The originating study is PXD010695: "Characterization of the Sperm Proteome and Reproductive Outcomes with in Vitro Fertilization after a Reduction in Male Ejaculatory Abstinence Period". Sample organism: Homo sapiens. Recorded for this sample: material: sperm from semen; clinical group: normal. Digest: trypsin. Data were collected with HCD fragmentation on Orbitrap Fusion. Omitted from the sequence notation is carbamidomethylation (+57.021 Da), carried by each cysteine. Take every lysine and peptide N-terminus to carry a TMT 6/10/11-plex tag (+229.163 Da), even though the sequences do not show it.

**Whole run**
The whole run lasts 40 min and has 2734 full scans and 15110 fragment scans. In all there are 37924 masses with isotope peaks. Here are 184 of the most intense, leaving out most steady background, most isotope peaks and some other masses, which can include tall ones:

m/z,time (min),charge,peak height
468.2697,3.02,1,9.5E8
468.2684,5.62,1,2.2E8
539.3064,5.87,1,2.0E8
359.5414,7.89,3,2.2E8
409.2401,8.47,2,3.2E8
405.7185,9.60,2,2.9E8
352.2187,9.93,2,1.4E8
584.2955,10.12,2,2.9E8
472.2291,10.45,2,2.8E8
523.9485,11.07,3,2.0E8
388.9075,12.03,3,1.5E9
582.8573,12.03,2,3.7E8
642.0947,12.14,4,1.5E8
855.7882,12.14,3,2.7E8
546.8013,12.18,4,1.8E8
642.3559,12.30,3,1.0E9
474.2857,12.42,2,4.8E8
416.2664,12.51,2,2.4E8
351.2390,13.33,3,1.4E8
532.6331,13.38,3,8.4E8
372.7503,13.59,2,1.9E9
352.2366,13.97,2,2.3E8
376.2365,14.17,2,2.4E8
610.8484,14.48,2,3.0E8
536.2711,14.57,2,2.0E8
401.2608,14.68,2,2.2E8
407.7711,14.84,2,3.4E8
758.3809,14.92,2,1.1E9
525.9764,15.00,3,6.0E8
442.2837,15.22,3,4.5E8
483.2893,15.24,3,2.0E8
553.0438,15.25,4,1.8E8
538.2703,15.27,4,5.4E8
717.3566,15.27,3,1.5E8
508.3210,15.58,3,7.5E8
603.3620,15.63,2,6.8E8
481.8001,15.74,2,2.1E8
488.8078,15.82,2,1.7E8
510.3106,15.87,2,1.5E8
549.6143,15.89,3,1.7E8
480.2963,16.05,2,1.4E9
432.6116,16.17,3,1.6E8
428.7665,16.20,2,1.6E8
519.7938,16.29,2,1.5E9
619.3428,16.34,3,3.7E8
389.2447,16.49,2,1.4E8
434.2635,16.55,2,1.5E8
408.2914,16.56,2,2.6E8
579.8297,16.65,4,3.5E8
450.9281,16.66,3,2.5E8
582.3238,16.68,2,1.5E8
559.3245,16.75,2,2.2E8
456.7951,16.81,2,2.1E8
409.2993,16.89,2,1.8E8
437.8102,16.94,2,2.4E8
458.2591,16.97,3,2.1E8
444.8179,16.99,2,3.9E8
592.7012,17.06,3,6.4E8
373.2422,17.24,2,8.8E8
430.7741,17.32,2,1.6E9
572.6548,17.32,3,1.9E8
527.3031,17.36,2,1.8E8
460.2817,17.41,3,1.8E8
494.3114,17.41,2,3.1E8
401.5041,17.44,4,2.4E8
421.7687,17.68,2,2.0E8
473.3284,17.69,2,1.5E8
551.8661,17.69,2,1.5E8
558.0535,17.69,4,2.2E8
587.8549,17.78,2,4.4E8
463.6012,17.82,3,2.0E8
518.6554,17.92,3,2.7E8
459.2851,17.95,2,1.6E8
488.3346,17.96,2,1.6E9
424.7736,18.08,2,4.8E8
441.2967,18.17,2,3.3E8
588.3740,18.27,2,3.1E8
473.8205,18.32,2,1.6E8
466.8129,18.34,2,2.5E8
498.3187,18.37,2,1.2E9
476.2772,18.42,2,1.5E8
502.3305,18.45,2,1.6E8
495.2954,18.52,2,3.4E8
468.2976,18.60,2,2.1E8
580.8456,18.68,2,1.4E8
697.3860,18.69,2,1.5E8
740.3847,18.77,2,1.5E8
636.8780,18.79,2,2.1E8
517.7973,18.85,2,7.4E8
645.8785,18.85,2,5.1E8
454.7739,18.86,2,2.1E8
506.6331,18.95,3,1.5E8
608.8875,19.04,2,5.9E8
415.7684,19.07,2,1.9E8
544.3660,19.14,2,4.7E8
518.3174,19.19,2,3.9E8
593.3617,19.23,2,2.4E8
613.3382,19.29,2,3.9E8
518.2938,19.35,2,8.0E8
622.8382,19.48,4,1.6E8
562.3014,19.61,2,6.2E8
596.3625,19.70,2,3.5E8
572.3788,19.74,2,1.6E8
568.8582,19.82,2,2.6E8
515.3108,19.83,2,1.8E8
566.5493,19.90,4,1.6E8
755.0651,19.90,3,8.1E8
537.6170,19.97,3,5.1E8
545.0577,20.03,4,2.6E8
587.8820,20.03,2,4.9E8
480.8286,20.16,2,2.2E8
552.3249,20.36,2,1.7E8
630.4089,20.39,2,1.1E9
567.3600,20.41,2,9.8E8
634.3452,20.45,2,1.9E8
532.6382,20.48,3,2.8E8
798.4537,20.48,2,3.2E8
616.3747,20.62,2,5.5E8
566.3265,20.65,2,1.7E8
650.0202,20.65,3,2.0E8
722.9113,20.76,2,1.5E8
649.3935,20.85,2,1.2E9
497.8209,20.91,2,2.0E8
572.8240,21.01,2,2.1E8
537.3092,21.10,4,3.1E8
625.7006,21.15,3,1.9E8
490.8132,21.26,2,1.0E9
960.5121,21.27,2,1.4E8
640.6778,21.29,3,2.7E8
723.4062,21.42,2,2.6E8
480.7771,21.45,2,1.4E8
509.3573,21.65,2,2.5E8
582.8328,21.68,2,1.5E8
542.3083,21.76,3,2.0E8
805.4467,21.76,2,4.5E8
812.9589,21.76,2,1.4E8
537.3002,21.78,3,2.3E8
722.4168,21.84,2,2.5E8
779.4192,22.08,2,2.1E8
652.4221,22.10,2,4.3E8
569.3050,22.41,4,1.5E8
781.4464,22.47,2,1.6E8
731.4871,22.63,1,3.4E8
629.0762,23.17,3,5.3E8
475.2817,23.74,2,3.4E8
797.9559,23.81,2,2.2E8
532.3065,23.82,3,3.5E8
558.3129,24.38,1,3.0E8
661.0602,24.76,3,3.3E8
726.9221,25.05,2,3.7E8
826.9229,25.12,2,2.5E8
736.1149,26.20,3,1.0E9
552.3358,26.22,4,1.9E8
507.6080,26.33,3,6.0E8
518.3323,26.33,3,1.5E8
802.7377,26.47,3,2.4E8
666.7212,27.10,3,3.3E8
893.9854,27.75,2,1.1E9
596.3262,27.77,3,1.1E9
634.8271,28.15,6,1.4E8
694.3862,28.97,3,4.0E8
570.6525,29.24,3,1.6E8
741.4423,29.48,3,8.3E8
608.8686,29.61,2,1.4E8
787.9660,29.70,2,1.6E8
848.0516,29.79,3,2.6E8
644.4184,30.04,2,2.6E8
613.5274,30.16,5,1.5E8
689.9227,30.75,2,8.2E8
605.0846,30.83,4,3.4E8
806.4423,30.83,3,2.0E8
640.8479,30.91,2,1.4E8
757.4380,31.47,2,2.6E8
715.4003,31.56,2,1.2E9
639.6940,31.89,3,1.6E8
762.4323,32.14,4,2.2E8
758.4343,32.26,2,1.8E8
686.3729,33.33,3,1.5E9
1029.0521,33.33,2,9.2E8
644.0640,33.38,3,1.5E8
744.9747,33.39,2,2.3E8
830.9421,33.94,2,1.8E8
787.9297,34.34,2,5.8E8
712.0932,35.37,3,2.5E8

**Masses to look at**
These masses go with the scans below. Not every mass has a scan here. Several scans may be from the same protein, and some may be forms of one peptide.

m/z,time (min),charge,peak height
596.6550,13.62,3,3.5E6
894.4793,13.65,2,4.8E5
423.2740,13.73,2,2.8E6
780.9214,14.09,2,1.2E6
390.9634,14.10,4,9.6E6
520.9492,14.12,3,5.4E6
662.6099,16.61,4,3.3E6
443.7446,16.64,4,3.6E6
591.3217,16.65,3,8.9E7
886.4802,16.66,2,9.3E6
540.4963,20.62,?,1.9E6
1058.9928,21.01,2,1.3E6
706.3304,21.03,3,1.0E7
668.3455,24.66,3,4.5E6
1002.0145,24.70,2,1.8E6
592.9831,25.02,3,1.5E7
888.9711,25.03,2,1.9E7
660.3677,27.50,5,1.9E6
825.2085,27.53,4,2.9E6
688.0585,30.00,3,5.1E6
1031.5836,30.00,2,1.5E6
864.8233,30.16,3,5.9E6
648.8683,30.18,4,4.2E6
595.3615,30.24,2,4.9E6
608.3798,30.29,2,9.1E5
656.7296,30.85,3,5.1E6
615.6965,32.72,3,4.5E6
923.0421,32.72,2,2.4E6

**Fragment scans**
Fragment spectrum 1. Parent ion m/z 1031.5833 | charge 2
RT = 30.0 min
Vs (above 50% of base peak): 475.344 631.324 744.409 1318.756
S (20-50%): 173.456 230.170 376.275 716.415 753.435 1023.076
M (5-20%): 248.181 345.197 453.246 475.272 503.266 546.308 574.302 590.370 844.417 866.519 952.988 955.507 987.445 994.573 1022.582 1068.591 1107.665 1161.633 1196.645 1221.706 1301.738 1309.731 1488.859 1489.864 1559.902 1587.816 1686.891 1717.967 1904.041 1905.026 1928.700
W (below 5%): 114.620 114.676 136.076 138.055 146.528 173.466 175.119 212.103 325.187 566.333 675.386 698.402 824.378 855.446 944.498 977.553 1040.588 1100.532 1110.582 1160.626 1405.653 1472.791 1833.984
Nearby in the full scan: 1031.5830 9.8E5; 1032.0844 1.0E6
Assigned peaks:
- b6+, 744.409
- y9+, 1318.756
- b5+, 631.324
- y2+, 475.344
- a6+, 716.415
- y1+, 376.275
- tag ion, 230.170
- parent-NH3++, 1023.076
- y4+, 753.435
- y5+, 866.519
- b4+, 574.302
- y3+, 590.370
- b13+, 1587.816
- b1+, 345.197
- b10+, 1196.645
- b8+, 955.507
- b3+, 503.266
- y6+, 994.573
- y7+, 1107.665
- parent-H2O++, 1022.582
- b9+, 1068.591
- b11+, 1309.731
- y11+ isotope, 1489.864
- int PNLQ, 453.246
- y11+, 1488.859
- y9-NH3+, 1301.738
- a3+, 475.272
- y14+, 1717.967
- y8+, 1221.706
- y12+, 1559.902
- b14+, 1686.891
- a4+, 546.308
- int PN, 212.103
- y6-NH3+, 977.553
- b12+, 1472.791
- int PNLQL, 566.333
- a9+, 1040.588
- int IPN, 325.187
- immonium Y, 136.076
What it could be: {"DGTAGIPNLQLYDVK": "very strong"}

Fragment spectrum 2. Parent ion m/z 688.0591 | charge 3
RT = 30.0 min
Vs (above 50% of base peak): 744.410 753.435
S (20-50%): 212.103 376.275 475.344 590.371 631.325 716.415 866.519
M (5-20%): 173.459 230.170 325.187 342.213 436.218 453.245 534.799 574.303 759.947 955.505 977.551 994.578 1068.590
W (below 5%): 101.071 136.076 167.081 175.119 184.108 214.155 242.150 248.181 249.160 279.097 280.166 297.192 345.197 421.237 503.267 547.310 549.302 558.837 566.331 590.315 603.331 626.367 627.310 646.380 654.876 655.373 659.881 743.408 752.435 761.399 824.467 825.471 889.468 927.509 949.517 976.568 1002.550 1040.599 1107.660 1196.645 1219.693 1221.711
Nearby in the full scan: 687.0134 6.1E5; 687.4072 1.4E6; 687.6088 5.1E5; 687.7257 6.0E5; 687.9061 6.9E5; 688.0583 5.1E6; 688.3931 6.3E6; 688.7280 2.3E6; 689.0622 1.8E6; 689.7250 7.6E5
Same neutral mass as scan 1, in a different charge state and at about the same time. Recurring here: scan 1's y1+, y2+, y3+, y4+, y5+, y6+, y7+ and y8+.
Assigned peaks:
- b6+, 744.410
- y4+, 753.435
- b5+, 631.325
- y2+, 475.344
- int PN, 212.103
- y3+, 590.371
- a6+, 716.415
- y1+, 376.275
- y5+, 866.519
- b8+, 955.505
- int PNLQ, 453.245
- int IPN, 325.187
- y6+, 994.578
- tag ion, 230.170
- b9+, 1068.590
- b4+, 574.303
- y6-NH3+, 977.551
- immonium Y, 136.076
- int LQ, 242.150
- b10+, 1196.645
- int PN-CO, 184.108
- int PNLQL, 566.331
- b3+, 503.267
- y7+, 1107.660
- immonium Q, 101.071
- b1+, 345.197
- y8+, 1221.711
- int LQ-CO, 214.155
- int YD, 279.097
- a5+, 603.331
- a9+, 1040.599
- y9++, 659.881
- y6-H2O+, 976.568
- a8+, 927.509
What it could be: {"DGTAGIPNLQLYDVK": "very strong"}
Likely co-fragmented peptide: M(+15.99)GLVDQLVEPLGPGLKPPEER [z=4] - y1+ 175.119, b3+ 547.310, y5+ 627.310, b4+ 646.380, b6+ 889.468, b7+ 1002.550

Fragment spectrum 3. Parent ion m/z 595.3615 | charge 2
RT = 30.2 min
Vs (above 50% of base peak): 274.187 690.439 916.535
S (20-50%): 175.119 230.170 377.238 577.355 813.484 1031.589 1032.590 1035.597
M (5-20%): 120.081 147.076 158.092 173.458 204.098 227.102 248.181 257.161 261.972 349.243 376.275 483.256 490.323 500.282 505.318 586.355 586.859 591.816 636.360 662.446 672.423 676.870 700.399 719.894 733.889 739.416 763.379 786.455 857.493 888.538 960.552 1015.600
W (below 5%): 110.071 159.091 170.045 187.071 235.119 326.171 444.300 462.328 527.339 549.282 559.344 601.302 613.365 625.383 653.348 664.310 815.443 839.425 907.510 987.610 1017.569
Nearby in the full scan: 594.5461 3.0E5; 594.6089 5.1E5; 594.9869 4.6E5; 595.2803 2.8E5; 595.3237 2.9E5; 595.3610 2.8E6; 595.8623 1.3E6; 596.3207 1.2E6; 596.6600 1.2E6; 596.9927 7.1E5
Assigned peaks:
- y2+, 274.187
- b6+, 916.535
- b4+, 690.439
- tag ion, 230.170
- y1+, 175.119
- b3+, 577.355
- y7+, 813.484
- b1+, 377.238
- b4-H2O+, 672.423
- b2+, 490.323
- y6+, 700.399
- y4-NH3+, 483.256
- a6+, 888.538
- y2-NH3+, 257.161
- int PE, 227.102
- a1+, 349.243
- y4+, 500.282
- b7+, 1015.600
- a4+, 662.446
- parent-H2O++ isotope, 586.859
- parent-H2O++, 586.355
- y1-NH3+, 158.092
- immonium F, 120.081
- b3-H2O+, 559.344
- y5+, 613.365
- int PEV, 326.171
- a7+, 987.610
- a2+, 462.328
What it could be: {"FLSLPEVR": "very strong"}
Likely co-fragmented peptide: VPTPDVSVVDLTCR [z=3] - b3+ 527.339, y4+ 549.282, y5+ 664.310, b5+ 739.416, y6+ 763.379

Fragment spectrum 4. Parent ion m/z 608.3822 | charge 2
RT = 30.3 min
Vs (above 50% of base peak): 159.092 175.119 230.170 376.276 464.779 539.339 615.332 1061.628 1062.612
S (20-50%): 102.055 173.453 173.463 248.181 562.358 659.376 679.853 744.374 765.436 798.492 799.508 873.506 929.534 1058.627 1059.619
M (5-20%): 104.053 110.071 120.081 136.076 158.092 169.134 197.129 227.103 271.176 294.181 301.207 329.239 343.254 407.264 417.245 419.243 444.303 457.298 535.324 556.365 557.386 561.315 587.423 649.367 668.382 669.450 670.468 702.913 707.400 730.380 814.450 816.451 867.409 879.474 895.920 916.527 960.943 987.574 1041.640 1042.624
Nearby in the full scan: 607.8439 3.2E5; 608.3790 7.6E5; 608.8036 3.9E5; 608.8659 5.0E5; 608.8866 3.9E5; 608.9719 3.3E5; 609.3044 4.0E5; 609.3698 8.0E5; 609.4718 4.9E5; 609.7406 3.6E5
Assigned peaks:
- tag ion, 230.170
- y1+, 175.119
- b5+, 799.508
- immonium E, 102.055
- y7+, 873.506
- y5+, 659.376
- b1+, 343.254
- b4+, 670.468
- b7+, 1041.640
- y3+, 417.245
- b3+, 557.386
- y1-NH3+, 158.092
- b2+, 444.303
What it could be: {"LTILELER": "very strong"}

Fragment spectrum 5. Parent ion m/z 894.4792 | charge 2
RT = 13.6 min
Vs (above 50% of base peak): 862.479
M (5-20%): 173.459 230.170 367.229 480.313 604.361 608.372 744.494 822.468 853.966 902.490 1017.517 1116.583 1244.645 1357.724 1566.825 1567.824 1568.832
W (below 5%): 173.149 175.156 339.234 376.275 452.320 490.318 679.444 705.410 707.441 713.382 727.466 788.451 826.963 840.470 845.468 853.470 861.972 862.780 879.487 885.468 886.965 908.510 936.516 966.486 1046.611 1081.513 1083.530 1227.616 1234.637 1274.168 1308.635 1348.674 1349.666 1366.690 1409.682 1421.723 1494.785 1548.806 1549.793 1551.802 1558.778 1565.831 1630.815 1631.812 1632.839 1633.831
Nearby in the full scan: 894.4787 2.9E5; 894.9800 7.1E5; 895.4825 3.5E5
Assigned peaks:
- parent-CH4SO++, 862.479
- tag ion, 230.170
- b5+, 822.468
- b1+, 367.229
- y7-CH4SO+, 902.490
- b2+, 480.313
- b3+, 608.372
- y8-CH4SO+, 1017.517
- y11-CH4SO+, 1357.724
- y10-CH4SO+, 1244.645
- y3+, 604.361
- y9-CH4SO+, 1116.583
- b4+, 707.441
- a1+, 339.234
- y7+, 966.486
- y1+, 376.275
- y11+, 1421.723
- y4+, 705.410
- y10+, 1308.635
- parent-H2O++, 885.468
- y8+, 1081.513
- a4+, 679.444
- y2+, 490.318
- b11-CH4SO+ isotope, 1349.666
- b7+, 936.516
- y6-CH4SO+, 845.468
- b10-CH4SO+, 1234.637
- a2+, 452.320
- b6+, 879.487
- a7+, 908.510
- b11-CH4SO+, 1348.674
What it could be: {"HLQVDGGM(+15.99)TNNK": "very strong"}

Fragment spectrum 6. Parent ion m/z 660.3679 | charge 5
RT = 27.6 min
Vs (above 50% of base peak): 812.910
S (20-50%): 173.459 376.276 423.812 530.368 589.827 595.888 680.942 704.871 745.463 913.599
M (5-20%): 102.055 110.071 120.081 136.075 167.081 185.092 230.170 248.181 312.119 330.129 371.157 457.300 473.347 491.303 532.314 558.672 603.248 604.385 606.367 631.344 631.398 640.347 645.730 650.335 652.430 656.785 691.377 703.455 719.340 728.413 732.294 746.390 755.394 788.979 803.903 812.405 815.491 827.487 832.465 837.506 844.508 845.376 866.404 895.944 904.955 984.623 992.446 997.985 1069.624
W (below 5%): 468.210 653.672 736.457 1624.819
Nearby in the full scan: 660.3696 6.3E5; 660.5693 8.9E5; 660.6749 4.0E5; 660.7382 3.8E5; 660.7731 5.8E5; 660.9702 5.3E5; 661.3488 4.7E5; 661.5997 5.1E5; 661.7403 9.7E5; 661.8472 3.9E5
Assigned peaks:
- b10++, 812.910
- y5++, 530.368
- y6++, 595.888
- y8++, 680.942
- b6++, 589.827
- y3++, 423.812
- b8++, 704.871
- y1+, 376.276
- y9++, 745.463
- tag ion, 230.170
- y11++, 837.506
- y10++, 788.979
- b14++, 997.985
- b7++, 640.347
- b10-H2O++, 803.903
- b9++, 755.394
- y4++, 473.347
- y7++, 652.430
- b12-H2O++, 895.944
- b7-H2O++, 631.344
- b9-H2O++, 746.390
- b5++, 532.314
- immonium E, 102.055
- int PSEG, 371.157
- immonium Y, 136.075
- y11+++, 558.672
- int PS-H2O, 167.081
- b12++, 904.955
- int PS, 185.092
- y9-H2O++, 736.457
- b10+, 1624.819
What it could be: {"EKPSYDTETDPSEGLMNVLKK": "very strong"}

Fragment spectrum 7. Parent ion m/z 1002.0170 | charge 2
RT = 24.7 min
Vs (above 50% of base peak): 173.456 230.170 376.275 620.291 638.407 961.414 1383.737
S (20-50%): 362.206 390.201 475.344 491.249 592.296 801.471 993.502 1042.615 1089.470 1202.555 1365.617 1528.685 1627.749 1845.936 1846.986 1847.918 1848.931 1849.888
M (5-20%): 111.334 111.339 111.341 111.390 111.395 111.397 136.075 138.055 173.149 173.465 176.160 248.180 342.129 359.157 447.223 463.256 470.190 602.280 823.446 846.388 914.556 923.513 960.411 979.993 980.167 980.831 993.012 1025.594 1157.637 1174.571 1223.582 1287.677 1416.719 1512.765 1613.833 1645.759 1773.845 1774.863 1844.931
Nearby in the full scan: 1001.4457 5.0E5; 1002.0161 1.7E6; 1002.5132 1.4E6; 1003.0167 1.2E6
Assigned peaks:
- b3+, 620.291
- tag ion, 230.170
- b6+, 961.414
- y1+, 376.275
- y9+, 1383.737
- y3+, 638.407
- y6+, 1042.615
- b7+, 1089.470
- b8+, 1202.555
- b1+, 390.201
- b9+, 1365.617
- y4+, 801.471
- y2+, 475.344
- a3+, 592.296
- parent-NH3++, 993.502
- b10+, 1528.685
- b11+, 1627.749
- b2+, 491.249
- a1+, 362.206
- b5+, 846.388
- parent-H2O++, 993.012
- y11+, 1613.833
- y7+, 1157.637
- immonium Y, 136.075
- y5+, 914.556
- y6-NH3+, 1025.594
- int PEDQ, 470.190
- y10+, 1512.765
- a2+, 463.256
- b3-H2O+, 602.280
- int PED, 342.129
What it could be: {"CTEPEDQLYYVK": "very strong"}

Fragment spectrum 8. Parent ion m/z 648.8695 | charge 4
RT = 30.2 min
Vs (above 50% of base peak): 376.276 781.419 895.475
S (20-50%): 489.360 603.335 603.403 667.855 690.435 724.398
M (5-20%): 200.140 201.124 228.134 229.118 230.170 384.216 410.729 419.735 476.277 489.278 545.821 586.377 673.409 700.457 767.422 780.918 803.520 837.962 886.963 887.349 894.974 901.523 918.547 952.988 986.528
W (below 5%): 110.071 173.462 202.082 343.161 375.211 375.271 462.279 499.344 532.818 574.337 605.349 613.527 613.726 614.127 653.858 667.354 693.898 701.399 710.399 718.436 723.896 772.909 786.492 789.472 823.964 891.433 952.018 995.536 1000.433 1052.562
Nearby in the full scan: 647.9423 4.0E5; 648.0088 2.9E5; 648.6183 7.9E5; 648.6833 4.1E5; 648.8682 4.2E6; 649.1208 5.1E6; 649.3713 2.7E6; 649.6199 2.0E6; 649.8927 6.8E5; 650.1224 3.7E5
Assigned peaks:
- b11++, 895.475
- b9++, 781.419
- y1+, 376.276
- b7++, 667.855
- y4+, 690.435
- b8++, 724.398
- b6++, 603.335
- y3+, 603.403
- y2+, 489.360
- b5++, 545.821
- y4-NH3+, 673.409
- b10++, 837.962
- b4++, 489.278
- tag ion, 230.170
- y5+, 803.520
- y6+, 918.547
- b11-NH3++, 886.963
- y3-NH3+, 586.377
- b13-H2O++, 986.528
- int IS, 201.124
- y6-NH3+, 901.523
- int LD, 229.118
- int LN, 228.134
- int LN-CO, 200.140
- int SN, 202.082
- b12++, 952.018
- y5-NH3+, 786.492
- b9-NH3++, 772.909
- b14++, 1052.562
- b13++, 995.536
- int NID, 343.161
What it could be: {"TCEKLDELNIDISNIK": "very strong"}

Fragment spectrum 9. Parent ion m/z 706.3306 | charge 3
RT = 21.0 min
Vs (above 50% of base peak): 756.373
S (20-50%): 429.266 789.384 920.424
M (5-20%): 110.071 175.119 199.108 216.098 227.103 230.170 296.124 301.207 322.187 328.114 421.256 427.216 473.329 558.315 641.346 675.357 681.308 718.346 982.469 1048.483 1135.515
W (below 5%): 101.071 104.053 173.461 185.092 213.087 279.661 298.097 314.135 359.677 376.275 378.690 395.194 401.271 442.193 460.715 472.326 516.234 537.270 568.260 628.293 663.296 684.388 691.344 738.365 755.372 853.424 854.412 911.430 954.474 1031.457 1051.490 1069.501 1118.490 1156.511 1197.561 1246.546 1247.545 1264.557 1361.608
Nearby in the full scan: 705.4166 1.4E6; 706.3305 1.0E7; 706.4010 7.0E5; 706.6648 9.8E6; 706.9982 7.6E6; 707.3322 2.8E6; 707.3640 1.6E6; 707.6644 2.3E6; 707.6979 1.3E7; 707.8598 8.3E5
Assigned peaks:
- b5+, 756.373
- b2+, 429.266
- y6+, 789.384
- y7+, 920.424
- y9+, 1135.515
- y5+, 718.346
- b4+, 641.346
- int PE, 227.103
- b7+, 982.469
- y8+, 1048.483
- y4+, 558.315
- int PDD, 328.114
- y2+, 322.187
- b1+, 301.207
- y3+, 421.256
- y1+, 175.119
- int PE-CO, 199.108
- immonium H, 110.071
- tag ion, 230.170
- y11++, 681.308
- int SQ, 216.098
- int PES-H2O, 296.124
- y10+, 1264.557
- y8-NH3+, 1031.457
- b8-H2O+, 1051.490
- y9-NH3+, 1118.490
- int PES, 314.135
- b8+, 1069.501
- a2+, 401.271
- immonium Q, 101.071
- b9+, 1197.561
- b5-H2O+, 738.365
- y9++, 568.260
- int PD, 213.087
- y11+, 1361.608
- immonium M, 104.053
- y8-NH3++, 516.234
- a7+, 954.474
- y5++, 359.677
- y4++, 279.661
- y7++, 460.715
- y6++, 395.194
- int PESQ, 442.193
- y10-H2O+ isotope, 1247.545
- int CH, 298.097
- y10-H2O+, 1246.546
- b6+, 853.424
- int PD-CO, 185.092
What it could be: {"AQPDDPESQMACHVFR": "very strong"}

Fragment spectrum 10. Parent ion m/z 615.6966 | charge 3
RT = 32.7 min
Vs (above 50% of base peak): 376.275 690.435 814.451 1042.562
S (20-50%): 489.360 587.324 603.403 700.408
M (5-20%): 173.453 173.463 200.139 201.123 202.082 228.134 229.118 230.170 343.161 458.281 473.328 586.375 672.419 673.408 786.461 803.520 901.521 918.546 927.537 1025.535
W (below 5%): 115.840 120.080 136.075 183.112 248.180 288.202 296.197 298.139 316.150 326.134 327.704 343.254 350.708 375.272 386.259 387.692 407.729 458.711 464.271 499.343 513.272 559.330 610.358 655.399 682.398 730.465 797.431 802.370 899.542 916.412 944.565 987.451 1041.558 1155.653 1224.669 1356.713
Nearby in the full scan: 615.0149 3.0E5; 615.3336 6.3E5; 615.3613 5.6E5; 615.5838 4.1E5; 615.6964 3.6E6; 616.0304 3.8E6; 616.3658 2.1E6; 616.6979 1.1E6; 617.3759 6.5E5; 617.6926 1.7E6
Compared with scan 8, this peptide measures about 747.38 Da lighter. The peaks in common include scan 8's y1+, y2+, y3+, y4+, y5+ and y6+.
Assigned peaks:
- b5+, 814.451
- b7+, 1042.562
- y1+, 376.275
- y4+, 690.435
- b3+, 587.324
- b4+, 700.408
- y3+, 603.403
- y2+, 489.360
- y6+, 918.546
- y4-NH3+, 673.408
- y5+, 803.520
- tag ion, 230.170
- int IS, 201.123
- b6+, 927.537
- int ID, 229.118
- b2+, 458.281
- y6-NH3+, 901.521
- int LN, 228.134
- y4-H2O+, 672.419
- y3-NH3+, 586.375
- int NID, 343.161
- b7-NH3+, 1025.535
- a5+, 786.461
- int SN, 202.082
- int LN-CO, 200.139
- b8+, 1155.653
- a3+, 559.330
- b1+, 343.254
- a6+, 899.542
- b4-H2O+, 682.398
- b10+, 1356.713
- int IS-H2O, 183.112
- int DIS, 316.150
- b5-NH3+, 797.431
- int DIS-H2O, 298.139
- b9-H2O+, 1224.669
What it could be: {"LDELNIDISNIK": "very strong"}

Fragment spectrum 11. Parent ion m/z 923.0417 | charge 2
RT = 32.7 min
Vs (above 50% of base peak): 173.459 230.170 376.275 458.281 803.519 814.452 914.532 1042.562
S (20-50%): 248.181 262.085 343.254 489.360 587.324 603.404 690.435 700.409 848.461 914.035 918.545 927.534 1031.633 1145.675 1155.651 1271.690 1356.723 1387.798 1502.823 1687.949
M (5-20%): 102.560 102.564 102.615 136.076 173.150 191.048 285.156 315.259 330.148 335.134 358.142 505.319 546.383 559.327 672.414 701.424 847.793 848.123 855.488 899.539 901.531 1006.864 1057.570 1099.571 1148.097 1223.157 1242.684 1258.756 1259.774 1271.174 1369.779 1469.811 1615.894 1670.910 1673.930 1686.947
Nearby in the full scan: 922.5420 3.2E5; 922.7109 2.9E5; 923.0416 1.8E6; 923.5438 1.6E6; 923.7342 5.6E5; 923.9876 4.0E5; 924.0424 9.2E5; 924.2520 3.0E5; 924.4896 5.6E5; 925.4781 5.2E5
The same neutral mass as scan 10, in a different charge state and at about the same time. The peaks in common include scan 10's b8+, b10+, y1+, y2+, y3+, y4+, y5+ and y6+.
Assigned peaks:
- b7+, 1042.562
- tag ion, 230.170
- y1+, 376.275
- y5+, 803.519
- b2+, 458.281
- parent-NH3++, 914.532
- b5+, 814.452
- b3+, 587.324
- y4+, 690.435
- y6+, 918.545
- b8+, 1155.651
- b6+, 927.534
- y8+, 1145.675
- b4+, 700.409
- b1+, 343.254
- parent-H2O++, 914.035
- b10+, 1356.723
- y3+, 603.404
- y10+, 1387.798
- y7+, 1031.633
- y2+, 489.360
- y11+, 1502.823
- b11+, 1469.811
- a1+, 315.259
- y9+, 1258.756
- a3+, 559.327
- a4+, 672.414
- b9+, 1242.684
- a6+, 899.539
- y10-H2O+, 1369.779
What it could be: {"LDELNIDISNIK": "very strong"}

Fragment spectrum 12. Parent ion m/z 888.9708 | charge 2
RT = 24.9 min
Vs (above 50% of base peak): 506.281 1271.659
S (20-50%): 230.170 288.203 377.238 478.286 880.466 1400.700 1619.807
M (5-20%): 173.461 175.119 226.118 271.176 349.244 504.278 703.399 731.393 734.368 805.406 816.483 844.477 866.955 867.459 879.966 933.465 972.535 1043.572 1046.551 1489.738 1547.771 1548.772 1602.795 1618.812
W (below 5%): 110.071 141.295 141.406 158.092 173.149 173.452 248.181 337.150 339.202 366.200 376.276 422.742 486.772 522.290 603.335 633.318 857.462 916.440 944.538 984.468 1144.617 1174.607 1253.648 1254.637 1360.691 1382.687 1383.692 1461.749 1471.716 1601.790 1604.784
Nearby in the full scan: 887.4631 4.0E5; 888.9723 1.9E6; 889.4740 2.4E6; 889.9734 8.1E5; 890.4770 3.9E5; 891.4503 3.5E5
Assigned peaks:
- y11+, 1271.659
- b2+, 506.281
- tag ion, 230.170
- y2+, 288.203
- b1+, 377.238
- a2+, 478.286
- y12+, 1400.700
- parent-H2O++ isotope, 880.466
- b4+, 731.393
- y1+, 175.119
- y8+, 933.465
- b6+, 972.535
- y4+, 504.278
- b5+, 844.477
- parent-H2O++, 879.966
- a1+, 349.244
- y9+, 1046.551
- b11+, 1489.738
- y7+, 805.406
- b7+, 1043.572
- a5+, 816.483
- y2-NH3+, 271.176
- a4+, 703.399
- int PQ, 226.118
- y6+, 734.368
- y11-NH3+, 1254.637
- y10+, 1174.607
- b8+, 1144.617
- y12-H2O+ isotope, 1383.692
- y8-NH3+, 916.440
- y12-H2O+, 1382.687
- y11-H2O+, 1253.648
- y1-NH3+, 158.092
- b3+, 603.335
- b11-H2O+, 1471.716
- b10+, 1360.691
- int PQI, 339.202
- a6+, 944.538
- a11+, 1461.749
- y5+, 633.318
What it could be: {"FEPQIQATESEIR": "very strong"}

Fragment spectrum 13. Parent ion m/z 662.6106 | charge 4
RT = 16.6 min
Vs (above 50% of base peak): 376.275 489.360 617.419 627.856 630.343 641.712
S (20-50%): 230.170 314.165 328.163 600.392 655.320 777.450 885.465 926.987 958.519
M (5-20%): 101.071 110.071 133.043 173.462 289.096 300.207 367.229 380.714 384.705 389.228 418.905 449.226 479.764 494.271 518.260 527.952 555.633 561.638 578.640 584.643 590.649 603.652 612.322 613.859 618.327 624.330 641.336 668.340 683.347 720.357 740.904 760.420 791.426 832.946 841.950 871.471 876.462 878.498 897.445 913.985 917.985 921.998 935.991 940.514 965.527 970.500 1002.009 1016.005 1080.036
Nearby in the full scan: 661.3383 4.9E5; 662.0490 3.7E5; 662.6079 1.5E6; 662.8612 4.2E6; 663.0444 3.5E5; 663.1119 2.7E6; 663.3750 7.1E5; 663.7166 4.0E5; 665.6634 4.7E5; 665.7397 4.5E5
Assigned peaks:
- y1+, 376.275
- y2+, 489.360
- b6++, 627.856
- y3+, 617.419
- y4+, 777.450
- y3-NH3+, 600.392
- tag ion, 230.170
- b12-H2O++, 926.987
- b11++, 885.465
- b3++, 328.163
- b3+, 655.320
- b10++, 841.950
- b11-H2O++, 876.462
- b12++, 935.991
- immonium C(cam), 133.043
- b2+, 518.260
- b8+++, 494.271
- b8++, 740.904
- b5++, 449.226
- b6+++, 418.905
- b9++, 791.426
- b9+++, 527.952
- b10-H2O++, 832.946
- y5+, 878.498
- y12++, 940.514
- y4-NH3++, 380.714
- b10+++, 561.638
- y4-NH3+, 760.420
- b14+++, 720.357
- b13++, 1016.005
- b14++, 1080.036
- b4++, 384.705
- b5+, 897.445
- int CQ, 289.096
- b11+++, 590.649
- y6+, 965.527
- y4++, 389.228
- immonium Q, 101.071
- b12+++, 624.330
- immonium H, 110.071
What it could be: {"CQHLEKPETTSTCQLK": "very strong"}

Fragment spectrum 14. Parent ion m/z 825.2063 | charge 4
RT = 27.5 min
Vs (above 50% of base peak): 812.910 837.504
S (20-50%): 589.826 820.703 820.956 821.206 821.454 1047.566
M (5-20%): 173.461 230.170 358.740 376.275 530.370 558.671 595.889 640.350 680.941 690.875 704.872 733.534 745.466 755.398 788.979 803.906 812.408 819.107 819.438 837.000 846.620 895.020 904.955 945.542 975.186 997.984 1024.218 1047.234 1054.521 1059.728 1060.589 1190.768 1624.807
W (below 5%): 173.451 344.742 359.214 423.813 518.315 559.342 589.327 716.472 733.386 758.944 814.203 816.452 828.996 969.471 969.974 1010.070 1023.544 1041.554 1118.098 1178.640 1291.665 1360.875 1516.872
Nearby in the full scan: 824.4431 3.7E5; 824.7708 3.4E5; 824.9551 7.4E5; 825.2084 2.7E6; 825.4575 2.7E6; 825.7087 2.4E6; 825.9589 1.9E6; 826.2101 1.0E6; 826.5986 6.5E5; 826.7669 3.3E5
Same neutral mass as scan 6, in a different charge state and at about the same time. The peaks in common include that scan's y3++, y5++, y6++, y8++, y9++, y10++, y11++ and y11+++.
Assigned peaks:
- b10++, 812.910
- y11++, 837.504
- b6++, 589.826
- parent-NH3++++ isotope, 821.206
- parent-NH3++++ 2nd isotope, 821.454
- parent-NH3++++, 820.956
- parent-H2O++++, 820.703
- b8++, 704.872
- tag ion, 230.170
- y15++, 1060.589
- y3+, 846.620
- y8++, 680.941
- y13++, 945.542
- b9++, 755.398
- b10+, 1624.807
- y12++, 895.020
- y9++, 745.466
- y10++, 788.979
- b14++, 997.984
- y1+, 376.275
- y5+, 1059.728
- b10-H2O++, 803.906
- b15++, 1054.521
- y2+, 733.534
- b2++, 358.740
- y5++, 530.370
- b7++, 640.350
- y6++, 595.889
- y11+++, 558.671
- b12++, 904.955
- y6+, 1190.768
- y3++, 423.813
- b13++ isotope, 969.974
- y14++, 1010.070
- b2+, 716.472
- y8+, 1360.875
- y11-NH3++, 828.996
- y16++, 1118.098
- b13++, 969.471
- y19++, 1291.665
- b6+, 1178.640
- b1+, 359.214
What it could be: {"EKPSYDTETDPSEGLMNVLKK": "very strong"}

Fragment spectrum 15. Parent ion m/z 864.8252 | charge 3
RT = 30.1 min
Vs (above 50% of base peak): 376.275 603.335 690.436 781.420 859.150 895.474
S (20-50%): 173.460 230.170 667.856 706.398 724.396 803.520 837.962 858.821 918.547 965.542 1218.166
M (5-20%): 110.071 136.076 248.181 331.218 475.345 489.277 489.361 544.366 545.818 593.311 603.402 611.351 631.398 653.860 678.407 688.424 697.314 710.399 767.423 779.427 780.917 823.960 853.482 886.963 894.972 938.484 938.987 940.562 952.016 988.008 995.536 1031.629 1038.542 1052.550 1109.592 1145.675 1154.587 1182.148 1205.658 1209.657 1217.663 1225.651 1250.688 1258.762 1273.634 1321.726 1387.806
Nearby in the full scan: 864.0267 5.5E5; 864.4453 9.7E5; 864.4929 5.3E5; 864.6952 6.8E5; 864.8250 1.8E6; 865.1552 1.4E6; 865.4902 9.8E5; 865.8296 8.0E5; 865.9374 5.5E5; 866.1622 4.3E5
The same neutral mass as scan 8, in a different charge state and at about the same time. Shared peaks include scan 8's b13++, b14++, y1+, y2+, y3+, y4+, y5+ and y6+.
Assigned peaks:
- b11++, 895.474
- b9++, 781.420
- b6++, 603.335
- y1+, 376.275
- y4+, 690.436
- parent-NH3+++, 859.150
- y6+, 918.547
- y5+, 803.520
- tag ion, 230.170
- b7++, 667.856
- b8++, 724.396
- b10++, 837.962
- parent-H2O+++, 858.821
- b12++, 952.016
- y8+, 1145.675
- y10+, 1387.806
- y3+, 603.402
- b14++, 1052.550
- y2+, 489.361
- y7+, 1031.629
- y9+, 1258.762
- b13++, 995.536
- b6+, 1205.658
- b1+, 331.218
- b11-NH3++, 886.963
- b4++, 489.277
- b5++, 545.818
What it could be: {"TCEKLDELNIDISNIK": "very strong"}

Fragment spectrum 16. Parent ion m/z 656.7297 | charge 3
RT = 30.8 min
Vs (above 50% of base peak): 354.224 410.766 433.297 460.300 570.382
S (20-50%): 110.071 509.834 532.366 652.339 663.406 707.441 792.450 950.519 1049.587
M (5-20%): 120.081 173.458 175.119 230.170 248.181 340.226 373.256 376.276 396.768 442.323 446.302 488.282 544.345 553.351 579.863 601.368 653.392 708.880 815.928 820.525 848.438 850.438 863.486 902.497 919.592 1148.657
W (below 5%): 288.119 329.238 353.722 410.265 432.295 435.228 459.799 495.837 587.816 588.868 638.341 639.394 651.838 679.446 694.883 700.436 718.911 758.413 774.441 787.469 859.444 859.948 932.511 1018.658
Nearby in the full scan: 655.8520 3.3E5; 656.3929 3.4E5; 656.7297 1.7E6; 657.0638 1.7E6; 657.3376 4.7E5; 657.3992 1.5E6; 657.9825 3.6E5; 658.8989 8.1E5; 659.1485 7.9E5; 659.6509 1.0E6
Assigned peaks:
- b4++, 354.224
- b5++, 410.766
- y2+, 433.297
- b3+, 570.382
- b6++, 460.300
- y7+, 950.519
- y3+, 532.366
- b4+, 707.441
- y4+, 663.406
- immonium H, 110.071
- y8+, 1049.587
- y5+, 792.450
- b7++, 509.834
- b10++, 653.392
- y6+, 863.486
- b8-H2O++, 544.345
- y1+, 376.276
- b9-H2O++, 579.863
- tag ion, 230.170
- y9+, 1148.657
- b5+, 820.525
- b8++, 553.351
- b6+, 919.592
- b2+, 442.323
- b9++, 588.868
- y5-H2O+, 774.441
- int SAE, 288.119
- b7+, 1018.658
- y7-H2O+, 932.511
- a4+, 679.446
- b11++, 718.911
- b1+, 329.238
What it could be: {"VLQHLVVSAEMVGK": "very strong"}

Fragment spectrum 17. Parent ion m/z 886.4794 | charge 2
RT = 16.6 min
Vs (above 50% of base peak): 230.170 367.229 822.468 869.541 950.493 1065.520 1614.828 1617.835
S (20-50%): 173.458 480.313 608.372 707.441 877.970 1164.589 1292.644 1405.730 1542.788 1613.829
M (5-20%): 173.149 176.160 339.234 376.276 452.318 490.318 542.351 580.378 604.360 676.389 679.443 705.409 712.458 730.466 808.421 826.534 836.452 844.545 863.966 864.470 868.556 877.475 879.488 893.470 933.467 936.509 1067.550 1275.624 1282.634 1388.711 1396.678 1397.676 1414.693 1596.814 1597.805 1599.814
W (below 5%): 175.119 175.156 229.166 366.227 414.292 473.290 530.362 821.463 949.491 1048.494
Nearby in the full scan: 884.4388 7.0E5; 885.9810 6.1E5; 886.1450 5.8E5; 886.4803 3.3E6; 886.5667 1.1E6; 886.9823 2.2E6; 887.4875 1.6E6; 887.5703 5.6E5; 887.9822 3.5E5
Against scan 5, this peptide measures about 16.00 Da lighter. The peaks in common include scan 5's b4+, b5+, b6+, b7+, y1+, y2+, y3+ and y4+. Moved by the same mass: that scan's y7+ to 950.493, y8+ to 1065.520, y10+ to 1292.644, y11+ to 1405.730.
Assigned peaks:
- tag ion, 230.170
- y7+, 950.493
- b1+, 367.229
- b5+, 822.468
- y8+, 1065.520
- b3+, 608.372
- y11+, 1405.730
- parent-NH3++, 877.970
- b2+, 480.313
- y10+, 1292.644
- y9+, 1164.589
- b4+, 707.441
- a1+, 339.234
- parent-H2O++, 877.475
- y4+, 705.409
- y1+, 376.276
- y3+, 604.360
- y2+, 490.318
- y10-NH3+, 1275.624
- b8+, 1067.550
- b11+ isotope, 1397.676
- b11+, 1396.678
- b10+, 1282.634
- b7+, 936.509
- y6+, 893.470
- y5+, 836.452
- a3+, 580.378
- y11-NH3+, 1388.711
- b6+, 879.488
- a2+, 452.318
- a4+, 679.443
- y7-NH3+, 933.467
- y8-NH3+, 1048.494
- y2-NH3+, 473.290
What it could be: {"HLQVDGGMTNNK": "very strong"}

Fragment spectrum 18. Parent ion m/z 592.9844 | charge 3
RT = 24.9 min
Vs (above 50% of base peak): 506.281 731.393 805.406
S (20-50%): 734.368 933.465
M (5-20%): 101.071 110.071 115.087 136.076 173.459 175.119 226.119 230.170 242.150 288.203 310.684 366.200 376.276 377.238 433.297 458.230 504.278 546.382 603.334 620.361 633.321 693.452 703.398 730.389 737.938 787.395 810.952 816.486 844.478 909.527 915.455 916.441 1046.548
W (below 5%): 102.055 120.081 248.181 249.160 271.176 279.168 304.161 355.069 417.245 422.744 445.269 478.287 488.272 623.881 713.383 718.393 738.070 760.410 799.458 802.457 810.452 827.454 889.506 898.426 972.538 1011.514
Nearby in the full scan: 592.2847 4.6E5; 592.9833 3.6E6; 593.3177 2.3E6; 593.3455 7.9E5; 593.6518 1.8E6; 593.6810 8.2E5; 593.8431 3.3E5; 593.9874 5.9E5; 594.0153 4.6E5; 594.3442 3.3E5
Same neutral mass as scan 12, at another charge and at about the same time. Recurring here: scan 12's y1+, y2+, y4+, y5+, y6+, y7+, y8+ and y9+.
Assigned peaks:
- b4+, 731.393
- b2+, 506.281
- y7+, 805.406
- y8+, 933.465
- y6+, 734.368
- b5+, 844.478
- y8-NH3+, 916.441
- y4+, 504.278
- a4+, 703.398
- y5+, 633.321
- b3+, 603.334
- y2+, 288.203
- y1+, 175.119
- y9+, 1046.548
- tag ion, 230.170
- int PQ, 226.119
- b1+, 377.238
- immonium Q, 101.071
- y8-H2O+, 915.455
- a5+, 816.486
- y7-H2O+, 787.395
- int QI, 242.150
- y8-H2O++, 458.230
- a2+, 478.287
- b2-H2O+, 488.272
- immonium F, 120.081
- b5-NH3+, 827.454
- b6+, 972.538
- y2-NH3+, 271.176
- immonium E, 102.055
- b4-H2O+, 713.383
- y3+, 417.245
What it could be: {"FEPQIQATESEIR": "very strong"}

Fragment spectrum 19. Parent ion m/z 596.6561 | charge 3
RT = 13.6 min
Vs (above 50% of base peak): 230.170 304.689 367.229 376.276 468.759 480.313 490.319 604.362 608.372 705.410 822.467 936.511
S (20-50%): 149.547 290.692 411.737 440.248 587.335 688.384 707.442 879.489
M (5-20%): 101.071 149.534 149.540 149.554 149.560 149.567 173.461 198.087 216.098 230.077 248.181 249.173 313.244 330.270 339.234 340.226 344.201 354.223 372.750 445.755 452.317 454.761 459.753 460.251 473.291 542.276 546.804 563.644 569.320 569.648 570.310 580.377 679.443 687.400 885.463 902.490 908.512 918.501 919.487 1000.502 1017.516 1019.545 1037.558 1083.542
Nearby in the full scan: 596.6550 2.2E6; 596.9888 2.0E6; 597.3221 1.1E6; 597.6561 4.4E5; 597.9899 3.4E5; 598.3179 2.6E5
Same neutral mass as scan 5, in a different charge state and at about the same time. Shared peaks include that scan's b4+, b5+, b6+, b7+, y1+, y2+, y3+ and y4+.
Assigned peaks:
- y2+, 490.319
- b3+, 608.372
- y3+, 604.362
- y4+, 705.410
- b7++, 468.759
- b3++, 304.689
- tag ion, 230.170
- y1+, 376.276
- b2+, 480.313
- b7+, 936.511
- b5+, 822.467
- b1+, 367.229
- b4+, 707.442
- b6++, 440.248
- b5++, 411.737
- y4-NH3+, 688.384
- b6+, 879.489
- y3-NH3+, 587.335
- b8-CH4SO+, 1019.545
- y2-NH3+, 473.291
- b4++, 354.223
- y8-CH4SO+, 1017.516
- b7-H2O+, 918.501
- b7-H2O++, 459.753
- y7-CH4SO+, 902.490
- b8++, 542.276
- b8+, 1083.542
- immonium Q, 101.071
- y4-H2O+, 687.400
- a1+, 339.234
- a3+, 580.377
- int DGG, 230.077
- a4+, 679.443
- y4-H2O++, 344.201
- int TN-H2O, 198.087
- b7-NH3+, 919.487
- a7+, 908.512
- int TN, 216.098
- a2+, 452.317
What it could be: {"HLQVDGGM(+15.99)TNNK": "very strong"}

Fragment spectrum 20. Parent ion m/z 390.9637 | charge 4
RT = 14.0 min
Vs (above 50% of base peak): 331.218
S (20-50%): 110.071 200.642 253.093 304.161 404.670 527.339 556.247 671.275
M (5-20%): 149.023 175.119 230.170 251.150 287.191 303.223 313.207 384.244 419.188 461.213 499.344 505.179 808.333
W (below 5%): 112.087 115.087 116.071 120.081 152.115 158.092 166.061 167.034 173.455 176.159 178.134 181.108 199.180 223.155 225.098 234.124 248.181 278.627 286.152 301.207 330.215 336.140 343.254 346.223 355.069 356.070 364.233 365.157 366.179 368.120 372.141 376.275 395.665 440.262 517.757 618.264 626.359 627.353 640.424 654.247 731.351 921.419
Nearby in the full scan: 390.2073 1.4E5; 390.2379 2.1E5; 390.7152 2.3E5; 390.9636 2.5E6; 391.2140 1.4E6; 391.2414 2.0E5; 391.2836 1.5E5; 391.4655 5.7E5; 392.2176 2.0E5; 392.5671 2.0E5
Assigned peaks:
- b1+, 331.218
- y2+, 304.161
- immonium H, 110.071
- y5+, 671.275
- y4+, 556.247
- y6++, 404.670
- b3+, 527.339
- int HD, 253.093
- y1+, 175.119
- tag ion, 230.170
- a1+, 303.223
- y6+, 808.333
- a3+, 499.344
- int LH, 251.150
- int HDHD, 505.179
- y3+, 419.188
- y7++, 461.213
- b4+, 640.424
- y6-H2O++, 395.665
- int LH-CO, 223.155
- y1-NH3+, 158.092
- int DHD, 368.120
- int LLH, 364.233
- int LHD, 366.179
- y5-NH3+, 654.247
- int HD-CO, 225.098
- y8++, 517.757
- immonium R-NH3, 112.087
- y7+, 921.419
- y4++, 278.627
- y5++, 336.140
- y2-H2O+, 286.152
What it could be: {"TPVLLHDHDER": "very strong"}

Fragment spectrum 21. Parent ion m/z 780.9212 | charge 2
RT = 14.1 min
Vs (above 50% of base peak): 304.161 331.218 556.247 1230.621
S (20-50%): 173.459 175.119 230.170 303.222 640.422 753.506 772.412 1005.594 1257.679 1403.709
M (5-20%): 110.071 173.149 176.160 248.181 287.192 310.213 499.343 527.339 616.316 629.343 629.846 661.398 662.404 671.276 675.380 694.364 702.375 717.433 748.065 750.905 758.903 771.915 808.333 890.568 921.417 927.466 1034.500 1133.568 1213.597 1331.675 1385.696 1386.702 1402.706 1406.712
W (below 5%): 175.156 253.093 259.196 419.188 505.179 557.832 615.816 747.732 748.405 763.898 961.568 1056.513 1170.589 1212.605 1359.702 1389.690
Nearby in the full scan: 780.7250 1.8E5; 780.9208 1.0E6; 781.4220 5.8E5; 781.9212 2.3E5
Same neutral mass as scan 20, in a different charge state and at about the same time. Shared peaks include scan 20's b4+, y1+, y2+, y3+, y4+, y5+, y6+ and y7+.
Assigned peaks:
- y10+, 1230.621
- y2+, 304.161
- y4+, 556.247
- b1+, 331.218
- tag ion, 230.170
- b7+, 1005.594
- a1+, 303.222
- b9+, 1257.679
- parent-NH3++, 772.412
- b5+, 753.506
- y1+, 175.119
- b4+, 640.422
- y6+, 808.333
- parent-H2O++, 771.915
- y7+, 921.417
- y8+, 1034.500
- b3+, 527.339
- y5+, 671.276
- y10-NH3+, 1213.597
- int PVLLHD, 675.380
- b6+, 890.568
- immonium H, 110.071
- int PVL, 310.213
- b9++ isotope, 629.846
- b9++, 629.343
- y9+, 1133.568
- a3+, 499.343
- int HD, 253.093
- y10++, 615.816
- y10-H2O+, 1212.605
- int HDHD, 505.179
- y3+, 419.188
What it could be: {"TPVLLHDHDER": "very strong"}

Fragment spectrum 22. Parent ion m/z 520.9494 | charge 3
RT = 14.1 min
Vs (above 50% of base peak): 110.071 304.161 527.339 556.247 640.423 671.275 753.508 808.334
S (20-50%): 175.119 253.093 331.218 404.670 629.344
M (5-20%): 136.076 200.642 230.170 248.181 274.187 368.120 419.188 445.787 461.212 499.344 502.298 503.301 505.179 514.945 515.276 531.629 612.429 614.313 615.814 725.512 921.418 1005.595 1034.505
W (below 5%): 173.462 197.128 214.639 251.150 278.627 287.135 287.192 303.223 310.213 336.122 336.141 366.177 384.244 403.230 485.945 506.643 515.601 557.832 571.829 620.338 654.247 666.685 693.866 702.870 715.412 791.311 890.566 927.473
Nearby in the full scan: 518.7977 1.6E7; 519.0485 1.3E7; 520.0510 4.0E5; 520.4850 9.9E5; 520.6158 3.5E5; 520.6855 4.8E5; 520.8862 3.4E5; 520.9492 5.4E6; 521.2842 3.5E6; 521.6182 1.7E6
Same neutral mass as scan 20, at another charge and at about the same time. The peaks in common include scan 20's y4+, y4++, y5+, y5++, y6+, y6++, y7+ and y7++.
Assigned peaks:
- y2+, 304.161
- b4+, 640.423
- b3+, 527.339
- immonium H, 110.071
- y5+, 671.275
- b5+, 753.508
- y4+, 556.247
- y6+, 808.334
- b9++, 629.344
- b1+, 331.218
- y6++, 404.670
- int HD, 253.093
- y1+, 175.119
- b7++, 503.301
- y7+, 921.418
- a4+, 612.429
- int HDHD, 505.179
- a3+, 499.344
- tag ion, 230.170
- y3+, 419.188
- parent-NH3+++, 515.276
- int DHD, 368.120
- b7+, 1005.595
- y10++, 615.814
- a5+, 725.512
- y7++, 461.212
- b6++, 445.787
- y8+, 1034.505
- parent-H2O+++, 514.945
- int PVL, 310.213
- b9-H2O++, 620.338
- b8++, 571.829
- int PV, 197.128
- int LH, 251.150
- int LHD, 366.177
- a1+, 303.223
- b6+, 890.566
- y5-NH3+, 654.247
- y6-NH3+, 791.311
- y5++, 336.141
- y4++, 278.627
- y2-NH3+, 287.135
- b10++, 693.866
What it could be: {"TPVLLHDHDER": "very strong"}

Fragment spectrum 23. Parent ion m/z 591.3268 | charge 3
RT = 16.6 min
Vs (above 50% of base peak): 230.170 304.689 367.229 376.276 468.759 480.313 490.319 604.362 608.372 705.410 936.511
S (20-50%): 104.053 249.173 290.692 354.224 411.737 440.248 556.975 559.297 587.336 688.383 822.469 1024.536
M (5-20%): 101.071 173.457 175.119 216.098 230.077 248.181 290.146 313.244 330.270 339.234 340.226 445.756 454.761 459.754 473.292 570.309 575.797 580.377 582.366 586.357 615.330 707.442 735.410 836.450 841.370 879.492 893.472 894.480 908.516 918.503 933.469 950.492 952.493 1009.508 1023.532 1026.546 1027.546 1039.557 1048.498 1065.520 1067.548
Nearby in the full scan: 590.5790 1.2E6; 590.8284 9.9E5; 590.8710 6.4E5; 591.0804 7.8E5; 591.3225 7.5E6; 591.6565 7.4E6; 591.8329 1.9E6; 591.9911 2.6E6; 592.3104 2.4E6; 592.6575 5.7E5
The same neutral mass as scan 17, at another charge and at about the same time. Shared peaks include scan 17's y1+, y2+, y3+, y4+, y5+, y6+, y7+ and y8+.
Assigned peaks:
- y3+, 604.362
- y4+, 705.410
- y2+, 490.319
- b3++, 304.689
- b3+, 608.372
- b7+, 936.511
- b7++, 468.759
- tag ion, 230.170
- b2+, 480.313
- y1+, 376.276
- b1+, 367.229
- b6++, 440.248
- b5+, 822.469
- b5++, 411.737
- y3-NH3+, 587.336
- y4-NH3+, 688.383
- immonium M, 104.053
- b4++, 354.224
- b8+, 1067.548
- b4+, 707.442
- b6+, 879.492
- y7+, 950.492
- y8+, 1065.520
- a8+, 1039.557
- immonium Q, 101.071
- y2-NH3+, 473.292
- int TN, 216.098
- b7-H2O++, 459.754
- int DGG, 230.077
- y8-NH3+, 1048.498
- b9-H2O++, 575.797
- y5+, 836.450
- y7-NH3+, 933.469
- y6+, 893.472
- a7+, 908.516
- a1+, 339.234
- b7-H2O+, 918.503
- a3+, 580.377
What it could be: {"HLQVDGGMTNNK": "strong"}

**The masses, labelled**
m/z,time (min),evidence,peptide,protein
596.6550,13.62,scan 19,HLQVDGGM(+15.99)TNNK,GK2
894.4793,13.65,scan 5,HLQVDGGM(+15.99)TNNK,GK2
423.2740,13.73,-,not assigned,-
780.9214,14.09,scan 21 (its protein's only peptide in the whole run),TPVLLHDHDER,ACY1 (rests on one peptide)
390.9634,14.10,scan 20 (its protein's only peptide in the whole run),TPVLLHDHDER,ACY1 (rests on one peptide)
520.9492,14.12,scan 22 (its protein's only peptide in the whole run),TPVLLHDHDER,ACY1 (rests on one peptide)
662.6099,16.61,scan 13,CQHLEKPETTSTCQLK,THSD4
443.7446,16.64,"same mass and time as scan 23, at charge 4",HLQVDGGMTNNK,GK2
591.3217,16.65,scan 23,HLQVDGGMTNNK,GK2
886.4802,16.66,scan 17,HLQVDGGMTNNK,GK2
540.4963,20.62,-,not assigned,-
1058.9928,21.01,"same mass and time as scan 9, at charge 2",AQPDDPESQMACHVFR,TBC1D4
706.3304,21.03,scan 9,AQPDDPESQMACHVFR,TBC1D4
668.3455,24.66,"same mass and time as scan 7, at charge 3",CTEPEDQLYYVK,CPVL
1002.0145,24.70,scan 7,CTEPEDQLYYVK,CPVL
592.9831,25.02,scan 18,FEPQIQATESEIR,GK2
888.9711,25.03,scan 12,FEPQIQATESEIR,GK2
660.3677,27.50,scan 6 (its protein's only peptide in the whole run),EKPSYDTETDPSEGLMNVLKK,CACYBP (rests on one peptide)
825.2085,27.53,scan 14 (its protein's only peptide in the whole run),EKPSYDTETDPSEGLMNVLKK,CACYBP (rests on one peptide)
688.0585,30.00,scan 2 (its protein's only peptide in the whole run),DGTAGIPNLQLYDVK,EIF2A (rests on one peptide)
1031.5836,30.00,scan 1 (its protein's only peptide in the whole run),DGTAGIPNLQLYDVK,EIF2A (rests on one peptide)
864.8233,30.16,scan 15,TCEKLDELNIDISNIK,GK2
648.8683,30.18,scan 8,TCEKLDELNIDISNIK,GK2
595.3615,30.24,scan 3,FLSLPEVR,CPVL
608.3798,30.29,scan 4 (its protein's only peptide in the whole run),LTILELER,CCDC157 (rests on one peptide)
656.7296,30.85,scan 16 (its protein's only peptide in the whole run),VLQHLVVSAEMVGK,PACRG (rests on one peptide)
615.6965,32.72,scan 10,LDELNIDISNIK,GK2
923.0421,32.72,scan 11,LDELNIDISNIK,GK2

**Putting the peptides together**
- Scans 3 and 7: 2 peptides of Probable serine carboxypeptidase CPVL (CPVL, Q9H3G5). These scans cover residues 320-339 of its 476 residues.
- Scans 5, 8, 10, 11, 12, 15, 17, 18, 19 and 23: 4 peptides of Glycerol kinase 2 (GK2, Q14410). These scans cover residues 71-86, 421-432 and 487-499 of its 553 residues.